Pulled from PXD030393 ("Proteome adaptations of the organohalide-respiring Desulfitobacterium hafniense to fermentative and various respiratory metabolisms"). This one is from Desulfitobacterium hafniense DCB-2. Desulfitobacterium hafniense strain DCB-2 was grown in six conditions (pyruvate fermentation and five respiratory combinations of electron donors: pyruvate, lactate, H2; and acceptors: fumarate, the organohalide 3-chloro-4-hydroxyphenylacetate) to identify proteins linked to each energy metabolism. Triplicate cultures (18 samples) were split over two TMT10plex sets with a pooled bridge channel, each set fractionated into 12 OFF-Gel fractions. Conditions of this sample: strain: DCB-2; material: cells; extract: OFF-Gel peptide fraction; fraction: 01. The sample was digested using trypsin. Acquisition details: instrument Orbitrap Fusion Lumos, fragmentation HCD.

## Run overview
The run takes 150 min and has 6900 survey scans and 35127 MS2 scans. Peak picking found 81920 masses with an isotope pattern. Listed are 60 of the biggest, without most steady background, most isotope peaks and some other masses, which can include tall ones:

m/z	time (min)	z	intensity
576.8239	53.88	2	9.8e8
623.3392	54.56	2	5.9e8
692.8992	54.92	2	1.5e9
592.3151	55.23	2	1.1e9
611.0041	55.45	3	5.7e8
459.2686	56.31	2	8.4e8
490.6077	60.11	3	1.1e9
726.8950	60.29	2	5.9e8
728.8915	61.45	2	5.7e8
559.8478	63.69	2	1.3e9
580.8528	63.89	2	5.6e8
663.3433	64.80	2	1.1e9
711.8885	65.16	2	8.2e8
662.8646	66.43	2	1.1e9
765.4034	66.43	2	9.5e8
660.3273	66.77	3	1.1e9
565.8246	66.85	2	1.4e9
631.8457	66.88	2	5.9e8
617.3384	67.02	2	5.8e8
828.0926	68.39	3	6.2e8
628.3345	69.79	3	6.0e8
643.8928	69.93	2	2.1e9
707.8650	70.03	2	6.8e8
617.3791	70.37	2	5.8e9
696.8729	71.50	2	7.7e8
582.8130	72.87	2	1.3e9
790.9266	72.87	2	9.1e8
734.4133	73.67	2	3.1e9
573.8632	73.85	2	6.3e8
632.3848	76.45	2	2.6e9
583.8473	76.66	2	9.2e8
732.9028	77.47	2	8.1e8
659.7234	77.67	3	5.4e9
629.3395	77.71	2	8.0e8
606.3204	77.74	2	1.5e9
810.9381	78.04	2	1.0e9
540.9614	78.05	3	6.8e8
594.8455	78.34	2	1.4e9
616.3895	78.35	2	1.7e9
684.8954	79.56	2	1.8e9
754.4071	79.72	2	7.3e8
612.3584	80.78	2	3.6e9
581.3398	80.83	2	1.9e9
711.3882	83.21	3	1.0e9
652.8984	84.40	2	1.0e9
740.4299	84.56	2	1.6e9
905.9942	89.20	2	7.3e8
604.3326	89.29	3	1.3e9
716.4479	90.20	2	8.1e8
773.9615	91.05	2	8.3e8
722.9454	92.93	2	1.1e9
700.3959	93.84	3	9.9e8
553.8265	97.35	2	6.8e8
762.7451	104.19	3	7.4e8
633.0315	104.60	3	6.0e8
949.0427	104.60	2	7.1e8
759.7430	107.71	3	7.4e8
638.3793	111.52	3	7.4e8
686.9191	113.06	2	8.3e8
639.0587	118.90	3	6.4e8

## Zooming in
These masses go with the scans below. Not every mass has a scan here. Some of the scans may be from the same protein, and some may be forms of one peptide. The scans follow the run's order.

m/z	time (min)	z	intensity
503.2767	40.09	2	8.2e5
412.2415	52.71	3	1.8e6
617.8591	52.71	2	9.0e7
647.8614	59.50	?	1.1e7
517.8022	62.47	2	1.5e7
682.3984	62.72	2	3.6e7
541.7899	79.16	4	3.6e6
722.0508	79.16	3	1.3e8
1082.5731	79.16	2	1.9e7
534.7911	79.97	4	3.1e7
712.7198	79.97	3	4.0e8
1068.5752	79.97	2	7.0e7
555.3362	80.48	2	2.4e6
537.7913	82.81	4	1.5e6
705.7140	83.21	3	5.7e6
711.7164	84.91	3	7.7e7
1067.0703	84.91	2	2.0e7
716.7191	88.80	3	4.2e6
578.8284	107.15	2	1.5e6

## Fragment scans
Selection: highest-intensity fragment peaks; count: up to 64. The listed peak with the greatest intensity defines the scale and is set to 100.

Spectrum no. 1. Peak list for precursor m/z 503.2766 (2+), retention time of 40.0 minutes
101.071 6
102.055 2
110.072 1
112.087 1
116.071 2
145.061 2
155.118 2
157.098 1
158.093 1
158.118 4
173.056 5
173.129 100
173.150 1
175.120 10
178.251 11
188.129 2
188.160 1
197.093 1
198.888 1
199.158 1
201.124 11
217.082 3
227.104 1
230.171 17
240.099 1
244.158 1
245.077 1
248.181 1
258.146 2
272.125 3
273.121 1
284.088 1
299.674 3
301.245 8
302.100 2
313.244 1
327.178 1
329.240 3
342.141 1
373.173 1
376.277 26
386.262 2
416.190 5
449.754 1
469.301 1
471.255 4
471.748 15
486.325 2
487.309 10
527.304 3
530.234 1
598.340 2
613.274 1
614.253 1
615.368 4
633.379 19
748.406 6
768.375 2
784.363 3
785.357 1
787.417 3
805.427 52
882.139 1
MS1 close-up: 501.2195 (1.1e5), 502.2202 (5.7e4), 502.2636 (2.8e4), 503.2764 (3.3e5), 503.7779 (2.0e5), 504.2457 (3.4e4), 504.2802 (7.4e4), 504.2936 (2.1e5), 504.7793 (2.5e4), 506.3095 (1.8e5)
What it could be:
#1 TVGDEQK[+229.1629]	85%
Matched peaks: 376.277 = y1, 633.379 = y3, 748.406 = y4, 805.427 = y5, 201.124 = b2, 258.146 = b3, 373.173 = b4, 486.325 = y2-H2O, 487.309 = y2-NH3, 615.368 = y3-H2O, 787.417 = y5-H2O, 173.129 = a2, 145.061 = internal-GD-CO, 157.098 = internal-VG, 173.056 = internal-GD, 217.082 = internal-DE-CO, 245.077 = internal-DE, 272.125 = internal-VGD, 284.088 = internal-GDE-H2O, 302.100 = internal-GDE, 101.071 = imm(Q), 102.055 = imm(E), 230.171 = intact tag

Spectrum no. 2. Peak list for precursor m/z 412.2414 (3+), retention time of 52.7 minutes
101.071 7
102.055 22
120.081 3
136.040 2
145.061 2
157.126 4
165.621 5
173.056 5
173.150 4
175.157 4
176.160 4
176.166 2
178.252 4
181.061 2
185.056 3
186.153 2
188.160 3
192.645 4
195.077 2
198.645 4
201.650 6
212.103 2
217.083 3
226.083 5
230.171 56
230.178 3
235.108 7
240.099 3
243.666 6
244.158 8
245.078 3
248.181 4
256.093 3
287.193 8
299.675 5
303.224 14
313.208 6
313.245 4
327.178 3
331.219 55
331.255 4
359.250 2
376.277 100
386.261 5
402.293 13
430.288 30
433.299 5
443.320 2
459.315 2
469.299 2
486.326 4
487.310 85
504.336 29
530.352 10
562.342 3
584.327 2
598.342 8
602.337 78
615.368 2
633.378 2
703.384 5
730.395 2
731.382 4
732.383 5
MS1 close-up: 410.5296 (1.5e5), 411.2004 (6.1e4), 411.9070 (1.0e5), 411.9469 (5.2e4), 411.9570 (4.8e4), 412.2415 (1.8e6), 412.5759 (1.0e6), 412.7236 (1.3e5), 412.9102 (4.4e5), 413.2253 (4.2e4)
Against scan 1, this peptide measures about 229.16 Da heavier. The peaks in common include that scan's y1 and y3. Shifted by that mass: that scan's b2 to 430.288, b3 to 487.310, b4 to 602.337.
What it could be:
#1 [+229.1629]-TVGDEQK[+229.1629]	99%
Matched peaks: 376.277 = y1, 504.336 = y2, 633.378 = y3, 331.219 = b1, 430.288 = b2, 487.310 = b3, 602.337 = b4, 731.382 = b5, 359.250 = y1-NH3, 486.326 = y2-H2O, 244.158 = y2-NH3++, 615.368 = y3-H2O, 730.395 = y4-H2O, 469.299 = b3-H2O, 584.327 = b4-H2O, 303.224 = a1, 402.293 = a2, 459.315 = a3, 703.384 = a5, 145.061 = internal-GD-CO, 173.056 = internal-GD, 217.083 = internal-DE-CO, 245.078 = internal-DE, 101.071 = imm(Q), 102.055 = imm(E), 230.171 = intact tag

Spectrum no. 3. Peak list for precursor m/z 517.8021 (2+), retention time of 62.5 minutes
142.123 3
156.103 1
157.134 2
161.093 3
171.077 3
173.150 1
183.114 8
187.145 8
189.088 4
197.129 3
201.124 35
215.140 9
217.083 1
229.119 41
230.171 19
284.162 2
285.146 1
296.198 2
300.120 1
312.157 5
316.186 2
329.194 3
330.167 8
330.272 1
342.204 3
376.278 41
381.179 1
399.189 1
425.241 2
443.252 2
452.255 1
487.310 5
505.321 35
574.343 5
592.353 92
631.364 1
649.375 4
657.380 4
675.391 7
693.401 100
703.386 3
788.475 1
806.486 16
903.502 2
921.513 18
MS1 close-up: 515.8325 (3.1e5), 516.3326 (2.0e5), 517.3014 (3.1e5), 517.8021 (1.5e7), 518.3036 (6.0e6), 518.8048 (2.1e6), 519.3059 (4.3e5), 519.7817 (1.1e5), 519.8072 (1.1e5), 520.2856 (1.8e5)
What it could be:
#1 IDITSEK[+229.1629]	99%
Matched peaks: 376.278 = y1, 505.321 = y2, 592.353 = y3, 693.401 = y4, 806.486 = y5, 921.513 = y6, 229.119 = b2, 342.204 = b3, 443.252 = b4, 487.310 = y2-H2O, 574.343 = y3-H2O, 675.391 = y4-H2O, 788.475 = y5-H2O, 903.502 = y6-H2O, 452.255 = y6-H2O++, 425.241 = b4-H2O, 201.124 = a2, 161.093 = internal-TS-CO, 171.077 = internal-TS-H2O, 187.145 = internal-IT-CO, 189.088 = internal-TS, 197.129 = internal-IT-H2O, 215.140 = internal-IT, 217.083 = internal-SE, 312.157 = internal-DIT-H2O, 330.167 = internal-DIT, 230.171 = intact tag

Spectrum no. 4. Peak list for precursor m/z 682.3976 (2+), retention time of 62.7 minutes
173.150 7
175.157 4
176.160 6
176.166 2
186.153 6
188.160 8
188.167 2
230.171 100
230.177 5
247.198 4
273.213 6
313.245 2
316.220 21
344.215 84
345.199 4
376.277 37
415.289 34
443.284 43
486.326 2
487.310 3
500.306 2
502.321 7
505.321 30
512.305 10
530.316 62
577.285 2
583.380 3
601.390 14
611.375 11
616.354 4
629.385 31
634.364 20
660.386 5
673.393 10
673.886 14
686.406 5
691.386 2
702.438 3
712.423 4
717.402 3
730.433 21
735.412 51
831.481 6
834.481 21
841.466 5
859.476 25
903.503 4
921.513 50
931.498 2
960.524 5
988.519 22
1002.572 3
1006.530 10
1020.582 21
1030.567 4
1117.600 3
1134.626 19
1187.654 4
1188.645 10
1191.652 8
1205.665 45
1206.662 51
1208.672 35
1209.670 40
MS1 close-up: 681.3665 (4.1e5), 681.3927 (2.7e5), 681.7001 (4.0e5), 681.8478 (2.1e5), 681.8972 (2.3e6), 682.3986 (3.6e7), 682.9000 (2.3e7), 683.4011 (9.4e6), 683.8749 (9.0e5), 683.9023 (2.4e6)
What it could be:
#1 [+229.1629]-NVSVTEQ[+0.9840]K[+229.1629]	99%
Matched peaks: 376.277 = y1, 505.321 = y2, 634.364 = y3, 735.412 = y4, 834.481 = y5, 921.513 = y6, 1020.582 = y7, 344.215 = b1, 443.284 = b2, 530.316 = b3, 629.385 = b4, 730.433 = b5, 859.476 = b6, 988.519 = b7, 487.310 = y2-H2O, 616.354 = y3-H2O, 717.402 = y4-H2O, 903.503 = y6-H2O, 1002.572 = y7-H2O, 512.305 = b3-H2O, 611.375 = b4-H2O, 712.423 = b5-H2O, 841.466 = b6-H2O, 316.220 = a1, 415.289 = a2, 502.321 = a3, 601.390 = a4, 702.438 = a5, 831.481 = a6, 960.524 = a7, 673.393 = p-H2O++, 673.886 = p-NH3++, 230.171 = intact tag

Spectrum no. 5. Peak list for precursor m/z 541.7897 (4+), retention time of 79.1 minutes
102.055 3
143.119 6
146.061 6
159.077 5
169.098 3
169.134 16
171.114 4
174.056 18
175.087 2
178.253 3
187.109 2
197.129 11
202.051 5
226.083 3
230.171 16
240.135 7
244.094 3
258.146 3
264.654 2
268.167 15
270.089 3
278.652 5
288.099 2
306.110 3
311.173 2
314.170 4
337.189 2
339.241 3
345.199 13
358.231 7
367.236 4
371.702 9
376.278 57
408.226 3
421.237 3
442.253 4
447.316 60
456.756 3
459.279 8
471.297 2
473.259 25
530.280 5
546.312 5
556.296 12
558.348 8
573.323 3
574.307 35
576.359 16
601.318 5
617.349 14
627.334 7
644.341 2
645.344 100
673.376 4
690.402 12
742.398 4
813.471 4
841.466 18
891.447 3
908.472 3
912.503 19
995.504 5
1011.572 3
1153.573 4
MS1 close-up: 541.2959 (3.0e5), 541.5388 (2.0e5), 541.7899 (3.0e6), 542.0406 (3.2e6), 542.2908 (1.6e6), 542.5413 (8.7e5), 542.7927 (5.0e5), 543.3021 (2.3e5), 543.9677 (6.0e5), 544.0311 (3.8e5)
What it could be:
#1 [+229.1629]-QDTAPVAVSASW[+31.9898]NEAK[+229.1629]	90%
Matched peaks: 376.278 = y1, 447.316 = y2, 576.359 = y3, 690.402 = y4, 908.472 = y5, 995.504 = y6, 1153.573 = y8, 358.231 = b1, 473.259 = b2, 574.307 = b3, 645.344 = b4, 742.398 = b5, 841.466 = b6, 912.503 = b7, 1011.572 = b8, 558.348 = y3-H2O, 673.376 = y4-NH3, 337.189 = y4-NH3++, 891.447 = y5-NH3, 556.296 = b3-H2O, 627.334 = b4-H2O, 546.312 = a3, 617.349 = a4, 813.471 = a6, 143.119 = internal-VA-CO, 159.077 = internal-SA, 169.098 = internal-AP, 169.134 = internal-PV-CO, 171.114 = internal-VA, 187.109 = internal-VS, 197.129 = internal-PV, 226.083 = internal-NE-H2O, 240.135 = internal-AVS-H2O, 244.094 = internal-NE, 258.146 = internal-AVS, 268.167 = internal-APV, 288.099 = internal-SW[+31.9898]-H2O, 306.110 = internal-SW[+31.9898], 367.236 = internal-PVAV, 102.055 = imm(E), 230.171 = intact tag

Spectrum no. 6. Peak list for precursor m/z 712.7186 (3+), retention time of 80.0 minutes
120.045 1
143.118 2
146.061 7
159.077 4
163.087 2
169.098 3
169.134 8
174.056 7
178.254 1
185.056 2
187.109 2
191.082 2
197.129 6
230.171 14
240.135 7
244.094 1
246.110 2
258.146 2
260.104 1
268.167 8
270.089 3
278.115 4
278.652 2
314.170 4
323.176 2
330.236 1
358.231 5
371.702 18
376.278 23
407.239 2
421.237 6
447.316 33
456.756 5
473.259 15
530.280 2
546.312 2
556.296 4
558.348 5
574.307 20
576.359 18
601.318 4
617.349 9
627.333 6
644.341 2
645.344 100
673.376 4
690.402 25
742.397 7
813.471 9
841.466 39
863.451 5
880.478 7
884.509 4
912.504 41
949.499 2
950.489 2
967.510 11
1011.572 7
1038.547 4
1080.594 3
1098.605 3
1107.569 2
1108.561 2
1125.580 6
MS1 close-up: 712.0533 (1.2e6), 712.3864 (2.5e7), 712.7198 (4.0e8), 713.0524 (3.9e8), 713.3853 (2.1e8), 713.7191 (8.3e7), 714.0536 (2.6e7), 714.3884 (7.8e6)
Compared with scan 5, this peptide measures about 28.00 Da lighter. Recurring here: scan 5's b5, b6, b7, b8, y1, y2, y3 and y4. Shifted by that mass: that scan's y5 to 880.478, y6 to 967.510, y8 to 1125.580.
What it could be:
#1 [+229.1629]-QDTAPVAVSASW[+3.9949]NEAK[+229.1629]	90%
Matched peaks: 376.278 = y1, 447.316 = y2, 576.359 = y3, 690.402 = y4, 880.478 = y5, 967.510 = y6, 1038.547 = y7, 1125.580 = y8, 358.231 = b1, 473.259 = b2, 574.307 = b3, 645.344 = b4, 742.397 = b5, 841.466 = b6, 912.504 = b7, 1011.572 = b8, 1098.605 = b9, 558.348 = y3-H2O, 673.376 = y4-NH3, 863.451 = y5-NH3, 949.499 = y6-H2O, 950.489 = y6-NH3, 1107.569 = y8-H2O, 1108.561 = y8-NH3, 556.296 = b3-H2O, 627.333 = b4-H2O, 1080.594 = b9-H2O, 330.236 = a1, 546.312 = a3, 617.349 = a4, 813.471 = a6, 884.509 = a7, 159.077 = internal-SA, 169.098 = internal-AP, 169.134 = internal-PV-CO, 187.109 = internal-VS, 197.129 = internal-PV, 240.135 = internal-AVS-H2O, 244.094 = internal-NE, 246.110 = internal-SAS, 258.146 = internal-AVS, 260.104 = internal-SW[+3.9949]-H2O, 268.167 = internal-APV, 278.115 = internal-SW[+3.9949], 230.171 = intact tag

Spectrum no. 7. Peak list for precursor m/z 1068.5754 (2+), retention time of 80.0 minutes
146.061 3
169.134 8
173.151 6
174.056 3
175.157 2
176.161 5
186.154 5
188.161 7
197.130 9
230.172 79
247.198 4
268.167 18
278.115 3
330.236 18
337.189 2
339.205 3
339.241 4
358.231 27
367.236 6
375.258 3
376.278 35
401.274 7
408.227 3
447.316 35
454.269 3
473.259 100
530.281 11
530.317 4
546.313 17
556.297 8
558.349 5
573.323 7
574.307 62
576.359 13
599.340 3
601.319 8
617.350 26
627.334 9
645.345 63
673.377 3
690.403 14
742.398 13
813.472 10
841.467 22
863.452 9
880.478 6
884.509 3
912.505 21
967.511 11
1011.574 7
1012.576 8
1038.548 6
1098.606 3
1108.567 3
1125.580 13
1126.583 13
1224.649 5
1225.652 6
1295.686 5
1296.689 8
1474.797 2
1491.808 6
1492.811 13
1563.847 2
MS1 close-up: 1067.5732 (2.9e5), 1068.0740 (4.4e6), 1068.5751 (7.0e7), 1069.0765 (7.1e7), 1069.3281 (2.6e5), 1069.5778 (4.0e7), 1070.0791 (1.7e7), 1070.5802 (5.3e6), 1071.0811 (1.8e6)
Same neutral mass as scan 6, at another charge and at about the same time. Recurring here: that scan's y1, y2, y3, y4, y5, y6, y7 and y8.
What it could be:
#1 [+229.1629]-QDTAPVAVSASW[+3.9949]NEAK[+229.1629]	90%
Matched peaks: 376.278 = y1, 447.316 = y2, 576.359 = y3, 690.403 = y4, 880.478 = y5, 967.511 = y6, 1038.548 = y7, 1125.580 = y8, 1224.649 = y9, 1295.686 = y10, 1491.808 = y12, 358.231 = b1, 473.259 = b2, 574.307 = b3, 645.345 = b4, 742.398 = b5, 841.467 = b6, 912.505 = b7, 1011.574 = b8, 1098.606 = b9, 558.349 = y3-H2O, 673.377 = y4-NH3, 863.452 = y5-NH3, 556.297 = b3-H2O, 627.334 = b4-H2O, 330.236 = a1, 546.313 = a3, 617.350 = a4, 813.472 = a6, 884.509 = a7, 169.134 = internal-PV-CO, 197.130 = internal-PV, 268.167 = internal-APV, 278.115 = internal-SW[+3.9949], 339.205 = internal-APVA, 367.236 = internal-PVAV, 454.269 = internal-PVAVS, 230.172 = intact tag, 1012.576 = b8 isotope, 1126.583 = y8 isotope, 1225.652 = y9 isotope, 1296.689 = y10 isotope

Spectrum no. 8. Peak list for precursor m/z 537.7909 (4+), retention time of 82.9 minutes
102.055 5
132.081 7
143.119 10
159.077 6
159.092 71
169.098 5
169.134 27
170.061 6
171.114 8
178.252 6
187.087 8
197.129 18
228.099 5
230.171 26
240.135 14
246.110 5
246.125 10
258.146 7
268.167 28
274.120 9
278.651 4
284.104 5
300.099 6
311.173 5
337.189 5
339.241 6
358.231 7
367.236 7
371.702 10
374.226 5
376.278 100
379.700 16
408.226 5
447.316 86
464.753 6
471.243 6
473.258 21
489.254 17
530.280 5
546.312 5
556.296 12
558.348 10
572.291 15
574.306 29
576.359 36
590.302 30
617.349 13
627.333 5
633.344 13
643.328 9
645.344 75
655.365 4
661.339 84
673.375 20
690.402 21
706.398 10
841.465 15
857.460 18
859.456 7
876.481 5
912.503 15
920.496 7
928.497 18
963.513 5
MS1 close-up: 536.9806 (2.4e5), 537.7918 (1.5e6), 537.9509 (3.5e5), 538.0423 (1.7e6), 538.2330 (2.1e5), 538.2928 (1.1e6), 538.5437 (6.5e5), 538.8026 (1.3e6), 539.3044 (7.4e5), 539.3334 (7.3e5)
Against scan 7, this peptide measures about 12.00 Da heavier. The peaks in common include that scan's b1, b2, b3, b4, y1, y2, y3 and y4.
What it could be:
#1 [+229.1629]-QDTAP[+15.9949]VAVSASWNEAK[+229.1629]	65%
Matched peaks: 376.278 = y1, 447.316 = y2, 576.359 = y3, 690.402 = y4, 876.481 = y5, 963.513 = y6, 358.231 = b1, 473.258 = b2, 574.306 = b3, 645.344 = b4, 857.460 = b6, 928.497 = b7, 558.348 = y3-H2O, 673.375 = y4-NH3, 337.189 = y4-NH3++, 859.456 = y5-NH3, 556.296 = b3-H2O, 627.333 = b4-H2O, 546.312 = a3, 617.349 = a4, 143.119 = internal-VA-CO, 159.077 = internal-SA, 171.114 = internal-VA, 228.099 = internal-SAS-H2O, 240.135 = internal-AVS-H2O, 246.110 = internal-SAS, 246.125 = internal-SW-CO, 258.146 = internal-AVS, 274.120 = internal-SW, 102.055 = imm(E), 159.092 = imm(W), 230.171 = intact tag

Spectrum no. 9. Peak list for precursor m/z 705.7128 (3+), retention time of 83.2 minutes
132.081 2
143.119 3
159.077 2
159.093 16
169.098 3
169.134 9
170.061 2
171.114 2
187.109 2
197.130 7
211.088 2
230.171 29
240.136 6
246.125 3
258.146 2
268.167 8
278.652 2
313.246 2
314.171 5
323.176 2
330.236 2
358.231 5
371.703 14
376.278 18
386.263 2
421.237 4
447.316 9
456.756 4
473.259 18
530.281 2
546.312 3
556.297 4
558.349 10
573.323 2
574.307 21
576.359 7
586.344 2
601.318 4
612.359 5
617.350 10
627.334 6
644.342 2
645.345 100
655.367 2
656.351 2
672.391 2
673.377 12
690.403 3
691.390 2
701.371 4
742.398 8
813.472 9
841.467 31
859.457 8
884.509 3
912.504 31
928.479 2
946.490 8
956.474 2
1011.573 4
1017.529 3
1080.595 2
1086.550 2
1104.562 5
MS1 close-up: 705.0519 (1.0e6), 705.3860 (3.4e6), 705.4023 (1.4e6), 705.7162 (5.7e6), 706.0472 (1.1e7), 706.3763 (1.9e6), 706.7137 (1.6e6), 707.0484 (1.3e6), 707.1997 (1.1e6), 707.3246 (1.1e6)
Against scan 6, this peptide measures about 21.02 Da lighter. The peaks in common include scan 6's b4, b5, b6, b7, b8, y1, y2 and y3. Moved by the same mass: that scan's y5 to 859.457, y6 to 946.490, y7 to 1017.529, y8 to 1104.562.
What it could be:
#1 [+229.1629]-QDTAPVAVSASWN[-17.0265]EAK[+229.1629]	75%
Matched peaks: 376.278 = y1, 447.316 = y2, 576.359 = y3, 673.377 = y4, 859.457 = y5, 946.490 = y6, 1017.529 = y7, 1104.562 = y8, 358.231 = b1, 473.259 = b2, 574.307 = b3, 645.345 = b4, 742.398 = b5, 841.467 = b6, 912.504 = b7, 1011.573 = b8, 558.349 = y3-H2O, 655.367 = y4-H2O, 656.351 = y4-NH3, 928.479 = y6-H2O, 1086.550 = y8-H2O, 556.297 = b3-H2O, 627.334 = b4-H2O, 1080.595 = b9-H2O, 330.236 = a1, 546.312 = a3, 617.350 = a4, 813.472 = a6, 884.509 = a7, 143.119 = internal-VA-CO, 159.077 = internal-SA, 169.098 = internal-AP, 169.134 = internal-PV-CO, 171.114 = internal-VA, 187.109 = internal-VS, 197.130 = internal-PV, 240.136 = internal-AVS-H2O, 258.146 = internal-AVS, 268.167 = internal-APV, 159.093 = imm(W), 230.171 = intact tag

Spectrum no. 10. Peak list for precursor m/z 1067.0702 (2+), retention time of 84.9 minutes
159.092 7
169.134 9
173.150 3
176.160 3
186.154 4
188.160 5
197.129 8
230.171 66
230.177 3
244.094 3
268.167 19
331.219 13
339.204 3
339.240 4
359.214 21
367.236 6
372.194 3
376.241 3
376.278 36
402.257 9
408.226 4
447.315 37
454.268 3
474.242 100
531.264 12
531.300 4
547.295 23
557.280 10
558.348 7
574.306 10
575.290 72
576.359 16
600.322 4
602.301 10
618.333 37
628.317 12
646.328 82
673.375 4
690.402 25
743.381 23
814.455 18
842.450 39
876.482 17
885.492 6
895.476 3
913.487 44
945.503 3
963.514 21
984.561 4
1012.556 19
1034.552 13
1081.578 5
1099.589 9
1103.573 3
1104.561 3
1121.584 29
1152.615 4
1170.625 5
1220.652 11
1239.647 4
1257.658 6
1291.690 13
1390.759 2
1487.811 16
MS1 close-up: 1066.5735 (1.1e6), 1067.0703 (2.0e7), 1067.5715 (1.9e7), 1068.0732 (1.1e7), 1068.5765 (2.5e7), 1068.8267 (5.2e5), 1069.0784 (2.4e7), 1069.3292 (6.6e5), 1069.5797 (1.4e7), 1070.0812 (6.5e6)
Relative to scan 6, the neutral mass is about 3.01 Da lighter. Shared peaks include that scan's y1, y2, y3 and y4.
What it could be:
#1 [+229.1629]-Q[+0.9840]DTAPVAVSASWNEAK[+229.1629]	99%
Matched peaks: 376.278 = y1, 447.315 = y2, 576.359 = y3, 690.402 = y4, 876.482 = y5, 963.514 = y6, 1034.552 = y7, 1121.584 = y8, 1220.652 = y9, 1291.690 = y10, 1390.759 = y11, 1487.811 = y12, 359.214 = b1, 474.242 = b2, 575.290 = b3, 646.328 = b4, 743.381 = b5, 842.450 = b6, 913.487 = b7, 1012.556 = b8, 1099.589 = b9, 1170.625 = b10, 1257.658 = b11, 558.348 = y3-H2O, 673.375 = y4-NH3, 945.503 = y6-H2O, 1103.573 = y8-H2O, 1104.561 = y8-NH3, 557.280 = b3-H2O, 628.317 = b4-H2O, 895.476 = b7-H2O, 1081.578 = b9-H2O, 1152.615 = b10-H2O, 1239.647 = b11-H2O, 331.219 = a1, 547.295 = a3, 618.333 = a4, 814.455 = a6, 885.492 = a7, 984.561 = a8, 169.134 = internal-PV-CO, 197.129 = internal-PV, 244.094 = internal-NE, 268.167 = internal-APV, 339.204 = internal-APVA, 367.236 = internal-PVAV, 454.268 = internal-PVAVS, 159.092 = imm(W), 230.171 = intact tag

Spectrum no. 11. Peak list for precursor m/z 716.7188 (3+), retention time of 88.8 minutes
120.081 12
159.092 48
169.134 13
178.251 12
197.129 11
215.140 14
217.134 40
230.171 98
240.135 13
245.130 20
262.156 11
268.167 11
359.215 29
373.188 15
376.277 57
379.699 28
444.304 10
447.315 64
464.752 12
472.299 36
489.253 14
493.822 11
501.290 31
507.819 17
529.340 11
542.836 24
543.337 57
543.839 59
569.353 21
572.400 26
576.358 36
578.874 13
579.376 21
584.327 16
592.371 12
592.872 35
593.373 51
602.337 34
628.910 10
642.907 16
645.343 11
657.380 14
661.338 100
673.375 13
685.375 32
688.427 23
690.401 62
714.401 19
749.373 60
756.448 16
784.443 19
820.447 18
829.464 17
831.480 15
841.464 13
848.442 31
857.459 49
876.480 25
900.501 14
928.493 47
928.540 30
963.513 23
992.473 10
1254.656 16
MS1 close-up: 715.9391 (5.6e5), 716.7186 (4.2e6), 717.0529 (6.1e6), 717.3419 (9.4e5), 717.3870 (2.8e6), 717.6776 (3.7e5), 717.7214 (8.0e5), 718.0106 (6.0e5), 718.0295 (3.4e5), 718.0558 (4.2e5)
What it could be: unassigned

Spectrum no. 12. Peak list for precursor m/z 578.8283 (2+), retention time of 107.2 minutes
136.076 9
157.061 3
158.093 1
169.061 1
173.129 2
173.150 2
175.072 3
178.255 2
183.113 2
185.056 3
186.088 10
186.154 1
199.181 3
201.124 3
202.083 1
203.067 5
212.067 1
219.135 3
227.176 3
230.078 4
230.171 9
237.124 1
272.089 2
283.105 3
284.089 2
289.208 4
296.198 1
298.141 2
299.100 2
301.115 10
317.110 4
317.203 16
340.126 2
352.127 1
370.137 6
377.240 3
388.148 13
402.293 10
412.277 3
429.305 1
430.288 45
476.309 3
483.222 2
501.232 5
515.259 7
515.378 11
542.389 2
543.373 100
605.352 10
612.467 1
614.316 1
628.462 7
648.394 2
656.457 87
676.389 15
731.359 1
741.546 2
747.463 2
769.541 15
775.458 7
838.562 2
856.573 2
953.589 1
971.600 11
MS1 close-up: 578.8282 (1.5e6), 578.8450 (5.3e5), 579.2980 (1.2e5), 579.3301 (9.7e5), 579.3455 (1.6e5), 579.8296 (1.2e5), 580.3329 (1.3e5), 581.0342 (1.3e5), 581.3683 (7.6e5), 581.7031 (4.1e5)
What it could be:
#1 [+229.1629]-FVEAVYTV	75%
Matched peaks: 219.135 = y2, 377.240 = b1, 476.309 = b2, 605.352 = b3, 676.389 = b4, 775.458 = b5, 201.124 = y2-H2O, 648.394 = a4, 747.463 = a5, 136.076 = imm(Y), 230.171 = intact tag

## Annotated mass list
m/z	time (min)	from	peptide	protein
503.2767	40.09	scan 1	TVGDEQK[+229.1629]	Putative cell wall binding repeat 2-containing protein (B8FWI6)
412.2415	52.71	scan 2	[+229.1629]-TVGDEQK[+229.1629]	Putative cell wall binding repeat 2-containing protein (B8FWI6)
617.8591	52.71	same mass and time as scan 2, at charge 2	[+229.1629]-TVGDEQK[+229.1629]	Putative cell wall binding repeat 2-containing protein (B8FWI6)
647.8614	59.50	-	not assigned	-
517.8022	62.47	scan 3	IDITSEK[+229.1629]	Putative cell wall binding repeat 2-containing protein (B8FWI6)
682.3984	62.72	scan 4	[+229.1629]-NVSVTEQ[+0.9840]K[+229.1629]	Putative cell wall binding repeat 2-containing protein (B8FWI6)
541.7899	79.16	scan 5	[+229.1629]-QDTAPVAVSASW[+31.9898]NEAK[+229.1629]	Putative cell wall binding repeat 2-containing protein (B8FWI6)
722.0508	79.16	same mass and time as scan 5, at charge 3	[+229.1629]-QDTAPVAVSASW[+31.9898]NEAK[+229.1629]	Putative cell wall binding repeat 2-containing protein (B8FWI6)
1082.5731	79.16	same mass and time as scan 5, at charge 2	[+229.1629]-QDTAPVAVSASW[+31.9898]NEAK[+229.1629]	Putative cell wall binding repeat 2-containing protein (B8FWI6)
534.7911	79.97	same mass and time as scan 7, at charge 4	[+229.1629]-QDTAPVAVSASW[+3.9949]NEAK[+229.1629]	Putative cell wall binding repeat 2-containing protein (B8FWI6)
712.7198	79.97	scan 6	[+229.1629]-QDTAPVAVSASW[+3.9949]NEAK[+229.1629]	Putative cell wall binding repeat 2-containing protein (B8FWI6)
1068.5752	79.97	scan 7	[+229.1629]-QDTAPVAVSASW[+3.9949]NEAK[+229.1629]	Putative cell wall binding repeat 2-containing protein (B8FWI6)
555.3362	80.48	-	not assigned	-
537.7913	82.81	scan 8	[+229.1629]-QDTAP[+15.9949]VAVSASWNEAK[+229.1629] (uncertain)	Putative cell wall binding repeat 2-containing protein (B8FWI6), if the peptide is right
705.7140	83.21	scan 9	[+229.1629]-QDTAPVAVSASWN[-17.0265]EAK[+229.1629] (uncertain)	Putative cell wall binding repeat 2-containing protein (B8FWI6), if the peptide is right
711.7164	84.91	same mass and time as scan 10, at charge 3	[+229.1629]-Q[+0.9840]DTAPVAVSASWNEAK[+229.1629]	Putative cell wall binding repeat 2-containing protein (B8FWI6)
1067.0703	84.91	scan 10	[+229.1629]-Q[+0.9840]DTAPVAVSASWNEAK[+229.1629]	Putative cell wall binding repeat 2-containing protein (B8FWI6)
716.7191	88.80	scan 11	not assigned	-
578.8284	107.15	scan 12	[+229.1629]-FVEAVYTV (uncertain)	Putative cell wall binding repeat 2-containing protein (B8FWI6), if the peptide is right

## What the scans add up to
- Scans 1, 2, 3, 4, 5, 6, 7 and 10: 4 peptides of Putative cell wall binding repeat 2-containing protein (Dhaf_4483, B8FWI6). These scans cover residues 343-358, 389-396, 400-406 and 413-419 of its 1135 residues. Scans 8, 9 and 12 may belong here too.